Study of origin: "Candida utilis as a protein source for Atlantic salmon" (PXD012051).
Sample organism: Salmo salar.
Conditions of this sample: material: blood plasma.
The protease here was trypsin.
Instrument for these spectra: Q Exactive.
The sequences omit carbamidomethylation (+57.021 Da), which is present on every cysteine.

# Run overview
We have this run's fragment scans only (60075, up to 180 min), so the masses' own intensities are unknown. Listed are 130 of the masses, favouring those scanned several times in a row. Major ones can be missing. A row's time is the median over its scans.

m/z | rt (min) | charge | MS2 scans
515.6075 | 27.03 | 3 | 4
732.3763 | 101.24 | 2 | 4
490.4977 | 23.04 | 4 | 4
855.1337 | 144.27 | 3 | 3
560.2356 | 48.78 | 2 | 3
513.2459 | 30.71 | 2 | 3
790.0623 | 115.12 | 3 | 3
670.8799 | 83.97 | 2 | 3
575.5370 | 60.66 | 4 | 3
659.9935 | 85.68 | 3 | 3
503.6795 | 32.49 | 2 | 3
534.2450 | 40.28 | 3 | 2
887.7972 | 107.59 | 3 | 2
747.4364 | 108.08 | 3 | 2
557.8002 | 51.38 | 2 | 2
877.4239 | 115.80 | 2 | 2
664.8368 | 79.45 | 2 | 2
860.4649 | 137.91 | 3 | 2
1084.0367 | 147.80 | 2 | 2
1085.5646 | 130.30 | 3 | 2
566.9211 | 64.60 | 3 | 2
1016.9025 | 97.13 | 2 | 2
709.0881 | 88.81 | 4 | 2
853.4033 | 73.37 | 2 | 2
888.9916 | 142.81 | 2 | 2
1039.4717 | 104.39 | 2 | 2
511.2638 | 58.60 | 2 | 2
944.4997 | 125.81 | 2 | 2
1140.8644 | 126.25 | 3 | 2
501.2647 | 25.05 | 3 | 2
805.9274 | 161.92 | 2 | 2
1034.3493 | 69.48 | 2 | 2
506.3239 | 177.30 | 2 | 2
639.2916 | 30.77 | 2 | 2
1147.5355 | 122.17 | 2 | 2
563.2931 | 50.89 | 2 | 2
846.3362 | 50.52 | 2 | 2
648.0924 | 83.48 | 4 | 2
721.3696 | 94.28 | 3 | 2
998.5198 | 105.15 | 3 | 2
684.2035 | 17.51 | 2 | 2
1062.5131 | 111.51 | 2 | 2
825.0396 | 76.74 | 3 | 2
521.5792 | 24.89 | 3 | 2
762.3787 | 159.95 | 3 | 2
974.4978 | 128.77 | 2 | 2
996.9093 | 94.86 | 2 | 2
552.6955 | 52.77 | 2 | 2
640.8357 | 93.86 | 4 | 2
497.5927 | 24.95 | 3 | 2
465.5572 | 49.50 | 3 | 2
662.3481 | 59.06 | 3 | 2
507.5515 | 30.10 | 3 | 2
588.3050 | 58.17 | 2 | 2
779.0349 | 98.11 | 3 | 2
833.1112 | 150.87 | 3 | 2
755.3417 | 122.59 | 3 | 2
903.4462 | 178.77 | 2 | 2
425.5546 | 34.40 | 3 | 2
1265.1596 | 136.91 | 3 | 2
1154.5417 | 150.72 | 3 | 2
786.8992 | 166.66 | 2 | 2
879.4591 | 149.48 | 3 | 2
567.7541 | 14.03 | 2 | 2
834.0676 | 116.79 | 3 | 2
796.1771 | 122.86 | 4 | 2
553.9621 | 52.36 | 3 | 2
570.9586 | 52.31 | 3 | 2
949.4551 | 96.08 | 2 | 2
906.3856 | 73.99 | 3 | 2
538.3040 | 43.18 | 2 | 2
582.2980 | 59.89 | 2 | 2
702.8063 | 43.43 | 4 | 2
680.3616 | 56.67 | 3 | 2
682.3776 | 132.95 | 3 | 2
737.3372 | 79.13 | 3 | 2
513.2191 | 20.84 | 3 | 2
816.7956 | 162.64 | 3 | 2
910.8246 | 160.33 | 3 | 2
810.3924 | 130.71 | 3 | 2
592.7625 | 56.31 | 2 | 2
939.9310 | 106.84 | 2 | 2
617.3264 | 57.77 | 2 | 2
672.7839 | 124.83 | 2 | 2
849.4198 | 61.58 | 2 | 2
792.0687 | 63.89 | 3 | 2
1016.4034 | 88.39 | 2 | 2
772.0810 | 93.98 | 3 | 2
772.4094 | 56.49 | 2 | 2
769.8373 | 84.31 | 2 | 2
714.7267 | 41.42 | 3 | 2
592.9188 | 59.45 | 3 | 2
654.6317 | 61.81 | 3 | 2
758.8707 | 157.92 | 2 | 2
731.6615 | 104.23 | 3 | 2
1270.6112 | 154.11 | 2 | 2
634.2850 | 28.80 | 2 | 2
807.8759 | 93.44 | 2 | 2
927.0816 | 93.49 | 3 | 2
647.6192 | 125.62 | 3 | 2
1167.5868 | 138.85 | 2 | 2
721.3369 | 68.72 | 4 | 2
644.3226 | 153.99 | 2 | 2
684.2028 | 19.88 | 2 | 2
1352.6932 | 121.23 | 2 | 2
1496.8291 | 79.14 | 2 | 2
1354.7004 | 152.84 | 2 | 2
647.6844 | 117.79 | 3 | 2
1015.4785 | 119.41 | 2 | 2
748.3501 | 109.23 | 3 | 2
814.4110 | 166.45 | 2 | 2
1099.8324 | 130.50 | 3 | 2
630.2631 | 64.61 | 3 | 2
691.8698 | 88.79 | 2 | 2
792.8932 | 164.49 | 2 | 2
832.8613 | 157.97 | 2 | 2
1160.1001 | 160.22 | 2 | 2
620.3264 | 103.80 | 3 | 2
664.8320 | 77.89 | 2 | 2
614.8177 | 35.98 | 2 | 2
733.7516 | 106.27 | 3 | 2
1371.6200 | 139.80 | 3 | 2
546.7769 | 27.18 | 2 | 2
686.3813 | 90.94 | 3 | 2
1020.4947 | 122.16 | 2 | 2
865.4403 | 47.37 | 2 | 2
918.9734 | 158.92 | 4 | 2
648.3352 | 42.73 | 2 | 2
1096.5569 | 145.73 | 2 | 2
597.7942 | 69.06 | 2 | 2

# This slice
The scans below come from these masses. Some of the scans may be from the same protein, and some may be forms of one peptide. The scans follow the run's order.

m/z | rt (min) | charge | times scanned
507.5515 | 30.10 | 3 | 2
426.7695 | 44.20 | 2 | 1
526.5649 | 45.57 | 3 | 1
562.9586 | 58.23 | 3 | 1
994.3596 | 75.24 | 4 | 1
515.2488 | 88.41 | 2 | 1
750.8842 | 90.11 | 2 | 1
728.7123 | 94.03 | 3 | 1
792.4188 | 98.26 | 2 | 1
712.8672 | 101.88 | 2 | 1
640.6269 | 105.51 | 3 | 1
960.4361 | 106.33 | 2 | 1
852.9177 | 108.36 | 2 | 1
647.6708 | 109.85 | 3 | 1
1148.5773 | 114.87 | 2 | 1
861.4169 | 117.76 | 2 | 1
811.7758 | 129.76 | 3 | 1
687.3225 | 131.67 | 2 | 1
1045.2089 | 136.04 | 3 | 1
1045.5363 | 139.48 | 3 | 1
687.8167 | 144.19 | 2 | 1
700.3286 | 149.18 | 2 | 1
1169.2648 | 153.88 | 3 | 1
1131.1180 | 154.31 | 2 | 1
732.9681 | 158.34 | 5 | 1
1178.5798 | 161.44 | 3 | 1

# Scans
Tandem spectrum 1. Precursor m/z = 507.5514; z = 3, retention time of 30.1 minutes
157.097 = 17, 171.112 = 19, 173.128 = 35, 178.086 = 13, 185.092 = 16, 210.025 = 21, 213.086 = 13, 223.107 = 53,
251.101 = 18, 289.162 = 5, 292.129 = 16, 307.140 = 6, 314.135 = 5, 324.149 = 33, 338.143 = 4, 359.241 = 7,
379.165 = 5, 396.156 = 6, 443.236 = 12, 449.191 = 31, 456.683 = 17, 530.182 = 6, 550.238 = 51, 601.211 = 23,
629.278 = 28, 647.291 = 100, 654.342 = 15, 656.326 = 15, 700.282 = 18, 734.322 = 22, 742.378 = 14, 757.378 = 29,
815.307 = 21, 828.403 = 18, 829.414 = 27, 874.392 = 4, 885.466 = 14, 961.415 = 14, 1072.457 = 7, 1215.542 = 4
Peptide call: YSYQSGTSPTCNR, 0.99
Peaks accounted for: 647.291 [y5] | 223.107 [a2] | 550.238 [y4] | 324.149 [y5++] | 449.191 [y3] | 629.278 [y5-H2O] | 734.322 [y6] | 251.101 [b2] | 157.097 [SP-CO internal] | 185.092 [SP internal] | 292.129 [YQ internal] | 961.415 [y9-H2O] | 1072.457 [b10] | 396.156 [b3-H2O] | 289.162 [y2]
Looks chimeric with: ASIDSYKTCHLAR (3+, m/z 507.92): 359.241 [y3] | 656.326 [y5] | 757.378 [y6] | 885.466 [y7]

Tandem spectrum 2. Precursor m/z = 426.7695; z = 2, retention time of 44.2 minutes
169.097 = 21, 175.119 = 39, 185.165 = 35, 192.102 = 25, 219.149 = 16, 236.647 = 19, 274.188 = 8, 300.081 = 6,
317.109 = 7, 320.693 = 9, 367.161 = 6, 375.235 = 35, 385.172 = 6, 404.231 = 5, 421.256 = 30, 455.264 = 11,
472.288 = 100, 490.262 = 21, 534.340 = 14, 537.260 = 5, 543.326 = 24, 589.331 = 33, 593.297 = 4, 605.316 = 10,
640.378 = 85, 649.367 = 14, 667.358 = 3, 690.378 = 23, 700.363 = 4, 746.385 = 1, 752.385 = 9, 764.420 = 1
Peptide call: LVPAPSIR, 0.99
Peaks accounted for: 472.288 [y4] | 640.378 [y6] | 175.119 [y1] | 375.235 [y3] | 185.165 [a2] | 543.326 [y5] | 169.097 [PA internal] | 236.647 [y4++] | 455.264 [y4-NH3] | 320.693 [y6++]
Looks chimeric with: SNDIFVR (2+, m/z 425.73): 274.188 [y2] | 317.109 [b3] | 421.256 [y3] | 534.340 [y4] | 649.367 [y5]

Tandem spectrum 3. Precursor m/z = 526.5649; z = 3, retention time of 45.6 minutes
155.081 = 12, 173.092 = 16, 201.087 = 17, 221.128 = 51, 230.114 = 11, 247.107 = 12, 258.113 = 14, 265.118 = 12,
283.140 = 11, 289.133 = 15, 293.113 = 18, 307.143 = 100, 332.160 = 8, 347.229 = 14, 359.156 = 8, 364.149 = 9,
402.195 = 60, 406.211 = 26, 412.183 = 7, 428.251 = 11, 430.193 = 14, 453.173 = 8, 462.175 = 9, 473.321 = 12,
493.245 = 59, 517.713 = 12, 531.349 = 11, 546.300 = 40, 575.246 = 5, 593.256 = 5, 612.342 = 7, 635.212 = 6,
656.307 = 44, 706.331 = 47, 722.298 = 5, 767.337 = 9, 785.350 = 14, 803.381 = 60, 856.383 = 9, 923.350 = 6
Peptide call: ATQEYEAEYSVCK, 0.99
Peaks accounted for: 307.143 [y2] | 402.195 [a4] | 493.245 [y4] | 656.307 [y5] | 406.211 [y3] | 293.113 [EY internal] | 201.087 [EA internal] | 173.092 [b2] | 289.133 [y2-H2O] | 430.193 [b4] | 785.350 [y6] | 265.118 [EY-CO internal] | 155.081 [b2-H2O] | 230.114 [TQ internal] | 283.140 [b3-H2O] | 364.149 [YEA internal] | 856.383 [y7] | 767.337 [y6-H2O] | 359.156 [TQE internal] | 412.183 [b4-H2O] | 593.256 [b5] | 722.298 [b6] | 575.246 [b5-H2O]

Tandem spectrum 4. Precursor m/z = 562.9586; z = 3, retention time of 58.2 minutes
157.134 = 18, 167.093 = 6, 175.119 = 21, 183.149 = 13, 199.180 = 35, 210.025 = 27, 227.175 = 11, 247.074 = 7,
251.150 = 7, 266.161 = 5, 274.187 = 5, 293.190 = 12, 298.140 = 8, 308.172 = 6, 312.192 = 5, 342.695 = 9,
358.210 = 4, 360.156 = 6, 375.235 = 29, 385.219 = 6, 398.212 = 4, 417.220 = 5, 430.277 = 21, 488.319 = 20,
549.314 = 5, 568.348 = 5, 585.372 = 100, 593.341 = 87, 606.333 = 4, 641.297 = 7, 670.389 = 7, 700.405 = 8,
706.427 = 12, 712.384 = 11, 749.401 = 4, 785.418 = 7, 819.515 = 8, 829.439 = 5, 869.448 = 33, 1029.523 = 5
Peptide call: EAM(ox)LGGQGGGGGVGLGVVR, 0.25; alternatively GN(deam)DTDSLPLSTLTPVR, 0.15; alternatively GNDTDSLPLSTLTPVR via the M+1 peak, 0.05
Peaks accounted for under the best match: 430.277 [y4] | 175.119 [y1] | 274.187 [y2]

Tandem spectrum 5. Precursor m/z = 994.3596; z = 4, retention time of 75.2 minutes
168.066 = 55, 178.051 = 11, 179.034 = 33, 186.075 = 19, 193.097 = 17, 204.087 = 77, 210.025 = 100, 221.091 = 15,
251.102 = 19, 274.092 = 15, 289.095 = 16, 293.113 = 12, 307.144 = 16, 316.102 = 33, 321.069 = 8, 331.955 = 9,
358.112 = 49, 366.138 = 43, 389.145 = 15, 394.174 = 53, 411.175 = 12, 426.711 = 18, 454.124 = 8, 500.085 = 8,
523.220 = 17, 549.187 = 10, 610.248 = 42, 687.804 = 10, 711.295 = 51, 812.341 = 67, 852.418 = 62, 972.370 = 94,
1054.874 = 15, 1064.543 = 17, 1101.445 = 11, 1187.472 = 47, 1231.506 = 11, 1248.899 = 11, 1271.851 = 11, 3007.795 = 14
Peptide call: GYMCQCDYDCLTHNECCIDYESQCTTSESCK, 0.90
Peaks accounted for: 972.370 [y8] | 812.341 [y7] | 394.174 [y3] | 711.295 [y6] | 1187.472 [y10] | 610.248 [y5] | 193.097 [a2] | 523.220 [y4] | 307.144 [y2] | 221.091 [b2] | 389.145 [DCL internal]

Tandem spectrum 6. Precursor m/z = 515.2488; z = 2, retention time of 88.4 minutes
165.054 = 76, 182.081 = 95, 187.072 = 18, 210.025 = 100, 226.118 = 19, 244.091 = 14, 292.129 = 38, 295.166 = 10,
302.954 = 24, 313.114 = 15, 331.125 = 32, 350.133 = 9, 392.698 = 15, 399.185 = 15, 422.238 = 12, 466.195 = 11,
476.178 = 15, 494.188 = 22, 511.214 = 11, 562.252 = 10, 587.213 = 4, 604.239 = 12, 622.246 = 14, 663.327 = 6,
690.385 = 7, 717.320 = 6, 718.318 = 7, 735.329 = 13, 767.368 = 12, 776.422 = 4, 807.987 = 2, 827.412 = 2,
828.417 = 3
Peptide call: SGGEYQLIY, 0.99
Peaks accounted for: 182.081 [y1] | 331.125 [b4] | 494.188 [b5] | 313.114 [b4-H2O] | 476.178 [b5-H2O] | 622.246 [b6] | 244.091 [GGE internal] | 735.329 [b7] | 604.239 [b6-H2O] | 466.195 [a5] | 295.166 [y2] | 350.133 [GEY internal] | 717.320 [b7-H2O] | 828.417 [y6]

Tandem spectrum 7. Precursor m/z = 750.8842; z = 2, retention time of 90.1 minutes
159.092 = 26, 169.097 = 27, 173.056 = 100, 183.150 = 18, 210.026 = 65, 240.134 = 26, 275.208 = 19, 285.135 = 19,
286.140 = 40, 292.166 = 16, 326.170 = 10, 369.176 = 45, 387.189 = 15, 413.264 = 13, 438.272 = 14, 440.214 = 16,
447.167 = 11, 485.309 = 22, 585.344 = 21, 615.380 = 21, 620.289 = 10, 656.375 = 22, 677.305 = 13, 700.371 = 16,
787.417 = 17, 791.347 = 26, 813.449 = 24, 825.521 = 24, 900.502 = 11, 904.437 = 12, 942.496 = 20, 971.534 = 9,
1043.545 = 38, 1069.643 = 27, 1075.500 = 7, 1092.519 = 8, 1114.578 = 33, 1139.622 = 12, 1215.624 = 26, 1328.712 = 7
Peptide call: (carb)-ELTATELDFYKK, 0.90
Peaks accounted for: 173.056 [b1] | 369.176 [b3-H2O] | 286.140 [b2] | 1043.545 [y8] | 1114.578 [y9] | 1215.624 [y10] | 813.449 [y6] | 585.344 [y4] | 942.496 [y7] | 275.208 [y2] | 440.214 [b4-H2O] | 292.166 [YK internal] | 700.371 [y5] | 387.189 [b3] | 438.272 [y3] | 1328.712 [y11]

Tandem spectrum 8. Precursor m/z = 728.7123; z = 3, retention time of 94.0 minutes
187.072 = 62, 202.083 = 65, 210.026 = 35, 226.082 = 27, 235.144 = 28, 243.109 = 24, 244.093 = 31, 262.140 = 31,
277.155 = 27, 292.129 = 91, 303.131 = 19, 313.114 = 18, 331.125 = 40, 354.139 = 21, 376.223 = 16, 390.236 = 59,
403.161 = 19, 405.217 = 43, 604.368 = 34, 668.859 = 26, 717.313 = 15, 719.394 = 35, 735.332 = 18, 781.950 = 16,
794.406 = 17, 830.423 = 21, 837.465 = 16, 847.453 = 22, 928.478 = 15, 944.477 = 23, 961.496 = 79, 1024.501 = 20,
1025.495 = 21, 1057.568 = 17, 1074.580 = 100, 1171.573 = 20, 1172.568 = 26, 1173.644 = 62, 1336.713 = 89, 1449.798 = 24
Against scan 6, the neutral mass is about 1154.63 Da heavier. The peaks in common include that scan's b4 and b7. Moved by the same mass: that scan's y1 to 1336.713 (y11 here), y2 to 1449.798 (y12 here).
Peptide call: SGGEYQLIYVLNQDTIKDK, 0.99
Peaks accounted for: 1074.580 [y9] | 292.129 [YQ internal] | 1336.713 [y11] | 961.496 [y8] | 202.083 [b3] | 187.072 [GE internal] | 1173.644 [y10] | 390.236 [y3] | 405.217 [YQL internal] | 331.125 [b4] | 719.394 [y6] | 604.368 [y5] | 244.093 [QD internal] | 262.140 [y2] | 277.155 [IY internal] | 668.859 [y11++] | 243.109 [NQ internal] | 1449.798 [y12] | 944.477 [y8-NH3] | 847.453 [y7] | 830.423 [y7-NH3] | 303.131 [a4] | 313.114 [b4-H2O] | 735.332 [b7] | 837.465 [y14-NH3++] | 376.223 [IYV internal] | 781.950 [y13++]

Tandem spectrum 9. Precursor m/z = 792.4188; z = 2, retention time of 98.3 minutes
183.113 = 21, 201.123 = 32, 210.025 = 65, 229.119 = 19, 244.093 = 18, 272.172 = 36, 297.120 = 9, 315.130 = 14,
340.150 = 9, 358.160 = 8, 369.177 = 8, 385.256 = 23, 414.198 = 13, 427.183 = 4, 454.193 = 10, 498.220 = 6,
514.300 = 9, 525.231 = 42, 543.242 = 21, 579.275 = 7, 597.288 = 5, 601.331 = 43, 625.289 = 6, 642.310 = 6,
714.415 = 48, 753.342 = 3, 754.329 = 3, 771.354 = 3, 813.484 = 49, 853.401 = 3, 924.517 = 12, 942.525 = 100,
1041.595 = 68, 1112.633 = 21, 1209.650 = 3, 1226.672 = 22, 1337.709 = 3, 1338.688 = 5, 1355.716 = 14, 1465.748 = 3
Peptide call: EVENAVEVISEIPR, 0.99
Peaks accounted for: 942.525 [y8] | 1041.595 [y9] | 813.484 [y7] | 714.415 [y6] | 601.331 [y5] | 525.231 [b5-H2O] | 272.172 [y2] | 201.123 [a2] | 385.256 [y3] | 1226.672 [y11] | 543.242 [b5] | 1112.633 [y10] | 229.119 [b2] | 244.093 [EN internal] | 315.130 [ENA internal] | 1355.716 [y12] | 414.198 [VENA internal] | 924.517 [y8-H2O] | 454.193 [b4-H2O] | 297.120 [ENA-H2O internal] | 340.150 [b3-H2O] | 514.300 [y4] | 358.160 [b3] | 642.310 [b6] | 625.289 [b6-NH3] | 1338.688 [y12-NH3] | 1209.650 [y11-NH3] | 853.401 [b8-NH3] | 754.329 [b7-NH3] | 771.354 [b7] | 753.342 [b7-H2O] | 1337.709 [y12-H2O]

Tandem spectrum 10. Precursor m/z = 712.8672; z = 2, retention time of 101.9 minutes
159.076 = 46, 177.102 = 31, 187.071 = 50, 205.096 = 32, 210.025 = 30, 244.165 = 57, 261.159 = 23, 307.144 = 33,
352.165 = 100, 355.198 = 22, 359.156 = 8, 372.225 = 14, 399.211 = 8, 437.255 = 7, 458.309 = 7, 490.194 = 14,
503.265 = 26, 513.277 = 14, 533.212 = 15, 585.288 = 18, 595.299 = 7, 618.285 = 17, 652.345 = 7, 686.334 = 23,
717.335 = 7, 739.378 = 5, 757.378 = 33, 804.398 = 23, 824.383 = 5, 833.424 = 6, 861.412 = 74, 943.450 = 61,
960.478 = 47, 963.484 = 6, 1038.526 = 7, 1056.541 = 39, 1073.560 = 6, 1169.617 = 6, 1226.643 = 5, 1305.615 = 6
Peptide call: GFFLVGSVDMQPK, 0.99
Peaks accounted for: 352.165 [b3] | 861.412 [y8] | 943.450 [y9-NH3] | 244.165 [y2] | 960.478 [y9] | 1056.541 [y10-NH3] | 205.096 [b2] | 177.102 [a2] | 503.265 [y4] | 804.398 [y7] | 261.159 [FL internal] | 355.198 [y3-NH3] | 618.285 [y5] | 372.225 [y3] | 359.156 [GSVD internal] | 1073.560 [y10]

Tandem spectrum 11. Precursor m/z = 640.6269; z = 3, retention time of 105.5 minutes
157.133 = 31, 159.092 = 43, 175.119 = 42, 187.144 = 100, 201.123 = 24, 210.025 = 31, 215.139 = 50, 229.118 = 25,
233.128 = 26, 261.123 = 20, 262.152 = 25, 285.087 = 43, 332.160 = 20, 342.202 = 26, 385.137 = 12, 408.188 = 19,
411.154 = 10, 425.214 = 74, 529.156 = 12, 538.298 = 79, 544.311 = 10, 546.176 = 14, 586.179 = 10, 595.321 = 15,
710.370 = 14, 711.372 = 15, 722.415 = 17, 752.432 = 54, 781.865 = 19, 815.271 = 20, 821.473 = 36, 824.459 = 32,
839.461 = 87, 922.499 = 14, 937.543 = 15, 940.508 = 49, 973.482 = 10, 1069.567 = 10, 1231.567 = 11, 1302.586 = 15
Peptide call: WDEDGETFTSLTLYSR, 0.99
Peaks accounted for: 187.144 [LT-CO internal] | 839.461 [y7] | 538.298 [y4] | 425.214 [y3] | 752.432 [y6] | 215.139 [LT internal] | 940.508 [y8] | 159.092 [Imm-W] | 175.119 [y1] | 262.152 [y2] | 201.123 [SL internal] | 408.188 [y3-NH3] | 922.499 [y8-H2O] | 1069.567 [y9-H2O]

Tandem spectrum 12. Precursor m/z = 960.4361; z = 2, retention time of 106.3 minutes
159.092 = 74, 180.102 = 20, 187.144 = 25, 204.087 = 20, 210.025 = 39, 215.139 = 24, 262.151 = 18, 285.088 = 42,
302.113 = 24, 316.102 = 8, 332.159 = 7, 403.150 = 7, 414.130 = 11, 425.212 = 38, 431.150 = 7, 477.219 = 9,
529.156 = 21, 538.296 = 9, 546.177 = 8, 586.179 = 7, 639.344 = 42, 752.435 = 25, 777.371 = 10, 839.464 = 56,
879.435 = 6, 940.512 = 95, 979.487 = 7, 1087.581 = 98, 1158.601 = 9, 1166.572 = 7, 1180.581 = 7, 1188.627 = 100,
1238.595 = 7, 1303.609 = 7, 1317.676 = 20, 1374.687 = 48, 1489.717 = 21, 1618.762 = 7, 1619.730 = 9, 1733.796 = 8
Same neutral mass as scan 11, in a different charge state. Recurring here: scan 11's y2, y3, y4, y6, y7 and y8.
Peptide call: WDEDGETFTSLTLYSR, 0.99
Peaks accounted for: 1188.627 [y10] | 1087.581 [y9] | 940.512 [y8] | 159.092 [Imm-W] | 839.464 [y7] | 1374.687 [y12] | 639.344 [y5] | 425.212 [y3] | 752.435 [y6] | 187.144 [LT-CO internal] | 215.139 [LT internal] | 302.113 [b2] | 1489.717 [y13] | 1317.676 [y11] | 262.151 [y2] | 538.296 [y4] | 1733.796 [y15] | 546.177 [b4] | 1618.762 [y14] | 431.150 [b3]

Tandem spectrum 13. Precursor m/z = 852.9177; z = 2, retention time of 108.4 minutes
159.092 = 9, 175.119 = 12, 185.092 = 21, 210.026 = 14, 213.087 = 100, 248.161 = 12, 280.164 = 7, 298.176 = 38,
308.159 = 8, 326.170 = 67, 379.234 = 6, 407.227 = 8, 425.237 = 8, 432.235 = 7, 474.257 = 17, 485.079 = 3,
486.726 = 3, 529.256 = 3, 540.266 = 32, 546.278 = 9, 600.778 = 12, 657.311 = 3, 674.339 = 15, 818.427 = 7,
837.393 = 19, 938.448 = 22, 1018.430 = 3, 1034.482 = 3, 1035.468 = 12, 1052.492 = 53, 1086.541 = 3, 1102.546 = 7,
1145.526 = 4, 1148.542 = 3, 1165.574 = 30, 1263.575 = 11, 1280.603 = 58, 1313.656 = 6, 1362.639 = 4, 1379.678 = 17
Peptide call: (+26)-EGLVDINTYQNWAR, 0.90
Peaks accounted for: 213.087 [b2] | 326.170 [b3] | 1280.603 [y10] | 1052.492 [y8] | 298.176 [a3] | 540.266 [b5] | 1165.574 [y9] | 938.448 [y7] | 185.092 [a2] | 837.393 [y6] | 1379.678 [y11] | 674.339 [y5] | 1035.468 [y8-NH3] | 175.119 [y1] | 1263.575 [y10-NH3] | 159.092 [Imm-W] | 546.278 [y4] | 407.227 [b4-H2O] | 425.237 [b4] | 308.159 [b3-H2O] | 432.235 [y3] | 1362.639 [y11-NH3] | 529.256 [y4-NH3] | 657.311 [y5-NH3] | 1148.542 [y9-NH3] | 1034.482 [y8-H2O]

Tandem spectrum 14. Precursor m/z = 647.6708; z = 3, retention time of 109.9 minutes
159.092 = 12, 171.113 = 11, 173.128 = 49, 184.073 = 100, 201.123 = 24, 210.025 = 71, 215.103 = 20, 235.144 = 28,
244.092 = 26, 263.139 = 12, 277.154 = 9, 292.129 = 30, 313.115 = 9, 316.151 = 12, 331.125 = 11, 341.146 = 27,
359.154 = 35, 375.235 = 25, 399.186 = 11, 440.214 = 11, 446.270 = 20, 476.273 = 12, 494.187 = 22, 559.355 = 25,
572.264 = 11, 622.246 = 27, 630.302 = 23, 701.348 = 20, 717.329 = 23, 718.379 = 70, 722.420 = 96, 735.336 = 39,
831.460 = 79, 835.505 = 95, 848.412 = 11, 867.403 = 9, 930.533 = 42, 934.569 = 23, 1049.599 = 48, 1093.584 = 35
Compared with scan 8, this peptide measures about 243.12 Da lighter. Recurring here: that scan's b4 and b7. Shifted by that mass: that scan's y6 to 476.273 (y4 here), y8 to 718.379 (y6 here), y9 to 831.460 (y7 here), y10 to 930.533 (y8 here), y11 to 1093.584 (y9 here).
Peptide call: SGGEYQLIYVLNQDTIK, 0.99
Peaks accounted for: 184.073 [b3-H2O] | 831.460 [y7] | 718.379 [y6] | 930.533 [y8] | 735.336 [b7] | 1093.584 [y9] | 622.246 [b6] | 244.092 [GGE internal] | 717.329 [b7-H2O] | 494.187 [b5] | 701.348 [y6-NH3] | 476.273 [y4] | 331.125 [b4] | 848.412 [b8] | 313.115 [b4-H2O]
Looks chimeric with: GSVDVLYLALSR (2+, m/z 646.87): 359.154 [b4] | 375.235 [y3] | 446.270 [y4] | 559.355 [y5] | 722.420 [y6] | 835.505 [y7] | 934.569 [y8] | 1049.599 [y9]

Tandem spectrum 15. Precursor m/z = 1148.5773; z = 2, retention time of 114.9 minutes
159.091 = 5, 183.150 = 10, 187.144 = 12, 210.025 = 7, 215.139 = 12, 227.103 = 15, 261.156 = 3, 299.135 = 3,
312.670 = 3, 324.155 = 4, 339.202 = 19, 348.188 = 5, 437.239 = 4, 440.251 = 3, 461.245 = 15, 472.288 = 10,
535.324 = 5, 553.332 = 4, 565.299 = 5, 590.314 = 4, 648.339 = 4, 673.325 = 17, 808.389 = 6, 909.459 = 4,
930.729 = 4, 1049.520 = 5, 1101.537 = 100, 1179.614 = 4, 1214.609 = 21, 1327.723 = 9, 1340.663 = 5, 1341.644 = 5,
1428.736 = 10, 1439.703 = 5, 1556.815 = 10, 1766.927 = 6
Peptide call: SSEPEPIQTLIPLSMPDANTR, 0.90
Peaks accounted for: 1101.537 [y10] | 1214.609 [y11] | 339.202 [PIQ internal] | 673.325 [y6] | 227.103 [EP internal] | 461.245 [y4] | 215.139 [TL internal] | 187.144 [TL-CO internal] | 1428.736 [y13] | 1556.815 [y14] | 1327.723 [y12] | 1766.927 [y16] | 565.299 [PEPIQ internal] | 437.239 [PEPI internal] | 324.155 [PEP internal] | 553.332 [PIQTL internal] | 440.251 [PIQT internal]

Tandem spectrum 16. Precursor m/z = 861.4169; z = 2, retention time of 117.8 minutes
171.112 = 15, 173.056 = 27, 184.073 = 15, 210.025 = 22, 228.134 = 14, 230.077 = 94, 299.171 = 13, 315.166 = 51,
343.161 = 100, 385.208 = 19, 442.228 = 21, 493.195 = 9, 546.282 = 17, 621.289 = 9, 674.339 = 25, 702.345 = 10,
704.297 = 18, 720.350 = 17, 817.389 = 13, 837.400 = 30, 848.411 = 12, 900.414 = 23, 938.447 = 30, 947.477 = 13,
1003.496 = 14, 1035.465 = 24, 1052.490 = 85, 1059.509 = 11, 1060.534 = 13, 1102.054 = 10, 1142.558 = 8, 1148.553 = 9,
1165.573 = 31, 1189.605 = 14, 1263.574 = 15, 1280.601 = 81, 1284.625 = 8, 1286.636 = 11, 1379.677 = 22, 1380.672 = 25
Compared with scan 13, this peptide measures about 17.00 Da heavier. Recurring here: scan 13's y4, y5, y6, y7, y8, y9, y10 and y11. Shifted by that mass: that scan's b3 to 343.161, b4 to 442.228.
Peptide call: (carb)-EGLVDINTYQNWAR, 0.90
Peaks accounted for: 343.161 [b3] | 230.077 [b2] | 1052.490 [y8] | 1280.601 [y10] | 315.166 [a3] | 1165.573 [y9] | 938.447 [y7] | 837.400 [y6] | 173.056 [b1] | 1380.672 [y11 iso1] | 674.339 [y5] | 1035.465 [y8-NH3] | 1379.677 [y11] | 442.228 [b4] | 385.208 [GLVD internal] | 546.282 [y4] | 1263.574 [y10-NH3] | 171.112 [GL internal] | 228.134 [IN internal] | 1148.553 [y9-NH3]

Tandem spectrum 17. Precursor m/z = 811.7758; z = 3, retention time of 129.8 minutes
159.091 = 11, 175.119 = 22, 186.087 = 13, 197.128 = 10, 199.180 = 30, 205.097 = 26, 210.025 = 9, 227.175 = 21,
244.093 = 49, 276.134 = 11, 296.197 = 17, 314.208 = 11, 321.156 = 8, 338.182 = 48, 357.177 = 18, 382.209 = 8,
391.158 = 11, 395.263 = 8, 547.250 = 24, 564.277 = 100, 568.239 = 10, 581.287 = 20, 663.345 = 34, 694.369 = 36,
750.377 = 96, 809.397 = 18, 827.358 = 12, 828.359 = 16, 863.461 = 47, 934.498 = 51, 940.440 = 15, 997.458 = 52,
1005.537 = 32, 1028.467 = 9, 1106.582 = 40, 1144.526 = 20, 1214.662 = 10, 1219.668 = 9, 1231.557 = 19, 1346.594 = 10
Peptide call: LISVGFNGLQGQITAALSVPEYR, 0.99
Peaks accounted for: 564.277 [y4] | 750.377 [y6] | 934.498 [y8] | 338.182 [y2] | 863.461 [y7] | 1106.582 [y10] | 694.369 [y13-NH3++] | 663.345 [y5] | 1005.537 [y9] | 199.180 [a2] | 205.097 [GF internal] | 547.250 [y4-NH3] | 175.119 [y1] | 227.175 [b2] | 296.197 [b3-H2O] | 186.087 [QG internal] | 314.208 [b3] | 1214.662 [b12] | 197.128 [VP internal] | 1219.668 [y11] | 395.263 [b4-H2O] | 321.156 [y2-NH3]
Looks chimeric with: DQILGAFWAGETLSLSTASSSCK (3+, m/z 810.39): 244.093 [b2] | 357.177 [b3] | 568.239 [y5] | 827.358 [y8] | 940.440 [y9]

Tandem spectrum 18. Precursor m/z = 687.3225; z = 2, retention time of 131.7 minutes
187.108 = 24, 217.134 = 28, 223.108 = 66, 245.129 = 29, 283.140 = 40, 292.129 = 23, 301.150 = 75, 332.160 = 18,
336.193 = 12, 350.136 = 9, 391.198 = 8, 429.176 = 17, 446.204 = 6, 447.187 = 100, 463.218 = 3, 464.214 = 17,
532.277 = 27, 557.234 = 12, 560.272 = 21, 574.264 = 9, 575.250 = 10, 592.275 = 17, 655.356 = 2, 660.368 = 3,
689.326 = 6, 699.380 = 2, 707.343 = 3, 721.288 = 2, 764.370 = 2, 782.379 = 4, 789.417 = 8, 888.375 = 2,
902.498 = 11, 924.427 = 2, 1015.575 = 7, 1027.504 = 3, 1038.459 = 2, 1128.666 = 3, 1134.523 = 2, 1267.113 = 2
Peptide call: NSVYQPFSDIFG, 0.99
Peaks accounted for: 447.187 [b4-NH3] | 301.150 [b3] | 223.108 [y2] | 283.140 [b3-H2O] | 245.129 [PF internal] | 217.134 [PF-CO internal] | 187.108 [SV internal] | 292.129 [YQ internal] | 560.272 [PFSDI internal] | 332.160 [PFS internal] | 464.214 [b4] | 592.275 [b5] | 336.193 [y3] | 575.250 [b5-NH3] | 574.264 [b5-H2O] | 350.136 [FSD internal] | 391.198 [VYQ internal] | 446.204 [b4-H2O] | 689.326 [b6] | 782.379 [y7] | 463.218 [FSDI internal] | 707.343 [PFSDIF internal] | 1038.459 [b9] | 764.370 [y7-H2O] | 1134.523 [b10-NH3]

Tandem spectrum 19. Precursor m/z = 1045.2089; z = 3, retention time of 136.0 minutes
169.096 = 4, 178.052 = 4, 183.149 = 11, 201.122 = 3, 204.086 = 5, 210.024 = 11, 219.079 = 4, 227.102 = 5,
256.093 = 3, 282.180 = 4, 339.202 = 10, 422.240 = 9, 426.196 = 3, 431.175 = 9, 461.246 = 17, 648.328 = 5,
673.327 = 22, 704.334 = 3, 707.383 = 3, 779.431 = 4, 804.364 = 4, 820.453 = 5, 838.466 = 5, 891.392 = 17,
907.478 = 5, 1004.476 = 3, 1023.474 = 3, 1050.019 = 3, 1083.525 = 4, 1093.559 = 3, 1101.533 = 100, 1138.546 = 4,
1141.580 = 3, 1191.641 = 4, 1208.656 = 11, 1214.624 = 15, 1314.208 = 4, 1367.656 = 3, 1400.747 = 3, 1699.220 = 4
Relative to scan 15, the neutral mass is about 837.46 Da heavier. The peaks in common include that scan's y4, y6, y10 and y11.
Peptide call: TVGDAPALLSSEPEPIQTLIPLSMPDANTR, 0.90
Peaks accounted for: 1101.533 [y10] | 673.327 [y6] | 891.392 [y8] | 461.246 [y4] | 1214.624 [y11] | 339.202 [PIQ internal] | 227.102 [EP internal] | 838.466 [b9] | 820.453 [b9-H2O] | 907.478 [b10-H2O] | 219.079 [SM internal] | 1083.525 [y10-H2O] | 804.364 [y7] | 169.096 [AP internal] | 282.180 [PAL internal] | 1141.580 [b12] | 1367.656 [b14] | 201.122 [b2] | 707.383 [b8-H2O] | 1004.476 [y9] | 426.196 [b5-H2O]

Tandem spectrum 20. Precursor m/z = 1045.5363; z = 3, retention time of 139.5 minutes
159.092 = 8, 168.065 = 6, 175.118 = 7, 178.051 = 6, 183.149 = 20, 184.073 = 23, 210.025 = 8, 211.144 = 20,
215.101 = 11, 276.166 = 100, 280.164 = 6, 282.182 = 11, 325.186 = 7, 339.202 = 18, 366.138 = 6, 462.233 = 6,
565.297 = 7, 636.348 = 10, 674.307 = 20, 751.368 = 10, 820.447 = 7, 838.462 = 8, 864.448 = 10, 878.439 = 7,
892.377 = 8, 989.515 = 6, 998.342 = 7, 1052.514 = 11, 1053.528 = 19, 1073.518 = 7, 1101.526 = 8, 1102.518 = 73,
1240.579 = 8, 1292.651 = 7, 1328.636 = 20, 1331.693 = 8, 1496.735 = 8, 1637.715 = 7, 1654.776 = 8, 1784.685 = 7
Against scan 19, this peptide measures about 0.98 Da heavier. Shared peaks include scan 19's b9. Shifted by that mass: scan 19's y4 to 462.233, y6 to 674.307, y8 to 892.377, y10 to 1102.518.
Peptide call: TVGDAPALLSSEPEPIQTLIPLSMPDAN(deam)TR, 0.60
Peaks accounted for: 276.166 [y2] | 1102.518 [y10] | 183.149 [PI-CO internal] | 211.144 [PI internal] | 674.307 [y6] | 1053.528 [y19-NH3++] | 339.202 [PIQ internal] | 282.182 [PAL internal] | 892.377 [y8] | 838.462 [b9] | 565.297 [PEPIQ internal] | 820.447 [b9-H2O] | 175.118 [y1] | 462.233 [y4]

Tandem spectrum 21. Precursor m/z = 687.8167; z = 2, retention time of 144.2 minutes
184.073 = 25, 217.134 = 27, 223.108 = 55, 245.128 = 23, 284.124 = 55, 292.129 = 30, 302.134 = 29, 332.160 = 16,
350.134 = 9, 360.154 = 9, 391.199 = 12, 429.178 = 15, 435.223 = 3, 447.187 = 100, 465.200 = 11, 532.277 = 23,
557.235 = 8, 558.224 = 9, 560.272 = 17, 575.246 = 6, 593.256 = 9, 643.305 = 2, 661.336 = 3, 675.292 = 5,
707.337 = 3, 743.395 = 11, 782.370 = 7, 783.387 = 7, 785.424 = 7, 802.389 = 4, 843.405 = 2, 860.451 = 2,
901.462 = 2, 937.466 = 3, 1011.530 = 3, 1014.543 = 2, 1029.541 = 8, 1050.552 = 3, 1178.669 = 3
Relative to scan 18, the neutral mass is about 0.99 Da heavier. The peaks in common include scan 18's y2 and y7. Moved by the same mass: scan 18's b3 to 302.134, b4 to 465.200, b5 to 593.256.
Peptide call: N(deam)SVYQPFSDIFG, 0.70
Peaks accounted for: 447.187 [b4-H2O] | 284.124 [b3-H2O] | 223.108 [y2] | 292.129 [YQ internal] | 302.134 [b3] | 217.134 [PF-CO internal] | 245.128 [PF internal] | 560.272 [PFSDI internal] | 332.160 [PFS internal] | 391.199 [VYQ internal] | 465.200 [b4] | 593.256 [b5] | 350.134 [FSD internal] | 782.370 [y7] | 575.246 [b5-H2O] | 707.337 [PFSDIF internal]

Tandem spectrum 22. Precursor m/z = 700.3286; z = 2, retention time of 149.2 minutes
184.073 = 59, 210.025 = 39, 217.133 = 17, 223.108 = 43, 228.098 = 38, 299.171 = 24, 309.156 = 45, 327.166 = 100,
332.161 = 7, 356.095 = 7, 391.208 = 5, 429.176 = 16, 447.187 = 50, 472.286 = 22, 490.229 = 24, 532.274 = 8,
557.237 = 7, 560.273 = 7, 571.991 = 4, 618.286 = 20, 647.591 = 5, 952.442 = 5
Peptide call: (+26)-NSVYQPFSDIFG, 0.40
Peaks accounted for: 327.166 [b3] | 447.187 [PFSD internal] | 309.156 [b3-H2O] | 223.108 [y2] | 228.098 [b2] | 490.229 [b4] | 299.171 [a3] | 618.286 [b5] | 560.273 [PFSDI internal] | 332.161 [PFS internal]

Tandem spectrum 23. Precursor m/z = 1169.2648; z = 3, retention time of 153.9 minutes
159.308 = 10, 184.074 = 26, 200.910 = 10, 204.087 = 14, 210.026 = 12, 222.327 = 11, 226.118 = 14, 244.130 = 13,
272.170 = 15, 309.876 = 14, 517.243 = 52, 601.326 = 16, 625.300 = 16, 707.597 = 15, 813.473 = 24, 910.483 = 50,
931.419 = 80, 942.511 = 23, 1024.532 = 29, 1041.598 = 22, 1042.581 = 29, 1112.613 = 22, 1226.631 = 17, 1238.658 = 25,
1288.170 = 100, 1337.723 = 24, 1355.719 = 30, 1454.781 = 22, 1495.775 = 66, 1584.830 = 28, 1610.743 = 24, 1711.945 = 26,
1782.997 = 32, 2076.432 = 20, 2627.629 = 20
Relative to scan 9, this peptide measures about 1921.95 Da heavier. The peaks in common include scan 9's y2, y5, y7, y8, y9, y10 and y12.
Peptide call: KDLCPDTTPPIEDQIAKEVENAVEVISEIPR, 0.90
Peaks accounted for: 1288.170 [y23++] | 931.419 [b8] | 517.243 [b4] | 1355.719 [y12] | 1711.945 [y15] | 1610.743 [b14] | 1337.723 [y12-H2O] | 813.473 [y7] | 942.511 [y8] | 1041.598 [y9] | 1112.613 [y10] | 1454.781 [y13] | 601.326 [y5] | 272.170 [y2] | 226.118 [b2-H2O] | 244.130 [b2]

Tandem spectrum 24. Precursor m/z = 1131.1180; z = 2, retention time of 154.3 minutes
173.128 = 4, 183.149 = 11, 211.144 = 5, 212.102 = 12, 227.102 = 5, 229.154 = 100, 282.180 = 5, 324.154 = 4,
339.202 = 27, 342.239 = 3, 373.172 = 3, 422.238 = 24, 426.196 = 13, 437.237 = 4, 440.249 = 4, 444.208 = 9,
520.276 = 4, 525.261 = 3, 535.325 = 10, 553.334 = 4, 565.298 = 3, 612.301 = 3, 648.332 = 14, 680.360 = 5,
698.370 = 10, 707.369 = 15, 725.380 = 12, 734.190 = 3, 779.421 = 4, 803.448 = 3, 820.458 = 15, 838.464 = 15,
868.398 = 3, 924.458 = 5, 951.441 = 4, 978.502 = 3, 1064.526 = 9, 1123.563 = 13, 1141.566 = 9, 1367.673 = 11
Against scan 19, the neutral mass is about 872.38 Da lighter. Shared peaks include scan 19's b9, b12 and b14. Moved by the same mass: scan 19's y10 to 229.154 (y2 here), y11 to 342.239 (y3 here).
Peptide call: TVGDAPALLSSEPEPIQTLIPL, 0.90
Peaks accounted for: 229.154 [y2] | 339.202 [PIQ internal] | 820.458 [b9-H2O] | 838.464 [b9] | 707.369 [b8-H2O] | 1123.563 [b12-H2O] | 426.196 [b5-H2O] | 725.380 [b8] | 1367.673 [b14] | 444.208 [b5] | 1141.566 [b12] | 282.180 [PAL internal] | 227.102 [EP internal] | 211.144 [y2-H2O] | 324.154 [PEP internal] | 440.249 [PIQT internal] | 437.237 [PEPI internal] | 173.128 [a2] | 553.334 [PIQTL internal] | 565.298 [PEPIQ internal] | 373.172 [b4] | 342.239 [y3] | 612.301 [b7]

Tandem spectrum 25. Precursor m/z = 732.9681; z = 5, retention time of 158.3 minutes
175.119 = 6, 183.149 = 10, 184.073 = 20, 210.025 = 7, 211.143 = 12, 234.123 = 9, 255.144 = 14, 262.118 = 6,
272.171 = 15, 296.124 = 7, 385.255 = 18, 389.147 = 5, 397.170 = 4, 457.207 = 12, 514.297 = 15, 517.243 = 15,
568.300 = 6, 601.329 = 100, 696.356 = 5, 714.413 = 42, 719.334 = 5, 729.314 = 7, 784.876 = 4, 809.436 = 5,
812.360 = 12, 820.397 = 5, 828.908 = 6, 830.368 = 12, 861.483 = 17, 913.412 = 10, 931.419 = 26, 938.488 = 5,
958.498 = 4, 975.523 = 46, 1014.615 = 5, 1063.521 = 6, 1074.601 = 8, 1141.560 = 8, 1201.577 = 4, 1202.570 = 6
Peptide call: KDLCPDTTPLLEDQIEKEFENAVNFISEIPR, 0.99
Peaks accounted for: 601.329 [y5] | 975.523 [y8] | 714.413 [y6] | 931.419 [b8] | 385.255 [y3] | 861.483 [y7] | 514.297 [y4] | 272.171 [y2] | 517.243 [b4] | 255.144 [y2-NH3] | 812.360 [b7-H2O] | 457.207 [b8-H2O++] | 830.368 [b7] | 211.143 [PL internal] | 913.412 [b8-H2O] | 183.149 [PL-CO internal] | 234.123 [NF-CO internal] | 1141.560 [b10] | 1074.601 [y9] | 262.118 [NF internal] | 568.300 [PLLED internal] | 175.119 [y1] | 1063.521 [b18++] | 696.356 [PLLEDQ internal] | 389.147 [DLC internal] | 1201.577 [b20++] | 958.498 [y8-NH3]

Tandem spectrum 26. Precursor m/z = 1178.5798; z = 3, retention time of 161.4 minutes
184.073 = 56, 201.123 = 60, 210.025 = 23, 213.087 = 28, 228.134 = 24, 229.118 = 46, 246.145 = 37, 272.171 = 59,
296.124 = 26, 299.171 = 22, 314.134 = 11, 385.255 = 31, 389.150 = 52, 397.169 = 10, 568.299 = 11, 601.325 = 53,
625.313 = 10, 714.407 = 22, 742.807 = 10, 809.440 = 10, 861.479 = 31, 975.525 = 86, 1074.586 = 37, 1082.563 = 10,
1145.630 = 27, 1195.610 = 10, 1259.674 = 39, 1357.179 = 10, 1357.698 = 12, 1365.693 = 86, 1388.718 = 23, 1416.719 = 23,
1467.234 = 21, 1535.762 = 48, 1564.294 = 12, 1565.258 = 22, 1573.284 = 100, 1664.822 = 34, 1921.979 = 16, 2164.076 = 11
Peptide call: DLCPDTTPLLEDQIEKEFENAVNFISEIPR via the M+1 peak, 0.50; alternatively DLCPDTTPLLEDQ(deam)IEKEFENAVNFISEIPR, 0.25
Peaks accounted for under the best match: 1365.693 [y23++] | 975.525 [y8] | 201.123 [a2] | 272.171 [y2] | 601.325 [y5] | 389.150 [b3] | 1535.762 [y13] | 229.118 [b2] | 1259.674 [y11] | 1074.586 [y9] | 1664.822 [y14] | 385.255 [y3] | 861.479 [y7] | 213.087 [PD internal] | 1145.630 [y10] | 296.124 [PDT-H2O internal] | 1388.718 [y12] | 714.407 [y6] | 1921.979 [y16] | 1564.294 [y27-NH3++] | 314.134 [PDT internal] | 568.299 [PLLED internal] | 625.313 [PDTTPL internal] | 1357.179 [y23-NH3++]

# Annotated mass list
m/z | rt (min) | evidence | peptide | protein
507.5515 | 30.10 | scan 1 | YSYQSGTSPTCNR | Proteoglycan 4 isoform X1 (A0A1S3PA95)
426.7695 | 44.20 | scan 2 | LVPAPSIR | si:ch211-183d21.1
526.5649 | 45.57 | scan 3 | ATQEYEAEYSVCK | Complement component C9 (A0A1S3LT49)
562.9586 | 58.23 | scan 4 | EAM(ox)LGGQGGGGGVGLGVVR (only a guess) | -
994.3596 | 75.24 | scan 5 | GYMCQCDYDCLTHNECCIDYESQCTTSESCK | Proteoglycan 4 isoform X1 (A0A1S3PA95)
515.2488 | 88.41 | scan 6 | SGGEYQLIY | Complement component C9 (A0A1S3LT49)
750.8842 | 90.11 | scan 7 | (carb)-ELTATELDFYKK | Uncharacterized protein LOC106573538 (A0A1S3MLN9)
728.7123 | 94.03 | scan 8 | SGGEYQLIYVLNQDTIKDK | Complement component C9 (A0A1S3LT49)
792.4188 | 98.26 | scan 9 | EVENAVEVISEIPR | Uncharacterized protein LOC106573538 (A0A1S3MLN9)
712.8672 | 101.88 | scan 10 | GFFLVGSVDMQPK | si:ch211-183d21.1
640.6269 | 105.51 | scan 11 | WDEDGETFTSLTLYSR | a variant or close relative of Uncharacterized protein LOC106573538 (A0A1S3MLN9)
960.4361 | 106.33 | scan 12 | WDEDGETFTSLTLYSR | a variant or close relative of Uncharacterized protein LOC106573538 (A0A1S3MLN9)
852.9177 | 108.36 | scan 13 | (+26)-EGLVDINTYQNWAR | Complement component C9 (A0A1S3LT49)
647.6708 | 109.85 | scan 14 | SGGEYQLIYVLNQDTIK | Complement component C9 (A0A1S3LT49)
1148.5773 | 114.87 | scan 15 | SSEPEPIQTLIPLSMPDANTR | Complement component C9 (A0A1S3LT49)
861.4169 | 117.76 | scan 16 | (carb)-EGLVDINTYQNWAR | Complement component C9 (A0A1S3LT49)
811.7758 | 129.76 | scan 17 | LISVGFNGLQGQITAALSVPEYR | Proteoglycan 4 isoform X1 (A0A1S3PA95)
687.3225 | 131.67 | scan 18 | NSVYQPFSDIFG | Uncharacterized protein LOC106573538 (A0A1S3MLN9)
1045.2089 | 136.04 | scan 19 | TVGDAPALLSSEPEPIQTLIPLSMPDANTR | Complement component C9 (A0A1S3LT49)
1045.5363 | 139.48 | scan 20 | TVGDAPALLSSEPEPIQTLIPLSMPDAN(deam)TR (uncertain) | Complement component C9 (A0A1S3LT49), if the peptide is right
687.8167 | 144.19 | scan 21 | N(deam)SVYQPFSDIFG (uncertain) | Uncharacterized protein LOC106573538 (A0A1S3MLN9), if the peptide is right
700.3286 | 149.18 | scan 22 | (+26)-NSVYQPFSDIFG (only a guess) | Uncharacterized protein LOC106573538 (A0A1S3MLN9), if the peptide is right
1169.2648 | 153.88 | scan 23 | KDLCPDTTPPIEDQIAKEVENAVEVISEIPR | Uncharacterized protein LOC106573538 (A0A1S3MLN9)
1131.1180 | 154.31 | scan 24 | TVGDAPALLSSEPEPIQTLIPL | Complement component C9 (A0A1S3LT49)
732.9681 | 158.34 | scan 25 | KDLCPDTTPLLEDQIEKEFENAVNFISEIPR | a variant or close relative of Uncharacterized protein LOC106573538 (A0A1S3MLN9)
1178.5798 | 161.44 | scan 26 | DLCPDTTPLLEDQIEKEFENAVNFISEIPR via the M+1 peak (uncertain) | a variant or close relative of Uncharacterized protein LOC106573538 (A0A1S3MLN9), if the peptide is right

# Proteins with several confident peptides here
- Scans 1, 5 and 17: 3 peptides of Proteoglycan 4 isoform X1 (LOC106584136, A0A1S3PA95). These scans cover residues 35-65, 599-621 and 639-651 of its 756 residues.
- Scans 2 and 10: 2 peptides of Uncharacterized protein si:ch211-183d21.1 (si:ch211-183d21.1, A0A1S3NFZ3). These scans cover residues 91-103 and 477-484 of its 928 residues.
- Scans 3, 6, 8, 13, 14, 15, 16, 19 and 24: 8 peptides of Complement component C9 (c9, A0A1S3LT49). These scans cover residues 350-368, 446-489 and 496-508 of its 602 residues. Scan 20 may belong here too.
- Scans 7, 9, 11, 12, 18, 23 and 25: 6 peptides of Uncharacterized protein LOC106573538 (LOC106573538, A0A1S3MLN9) or of its close relatives. Scans 21, 22 and 26 may belong here too.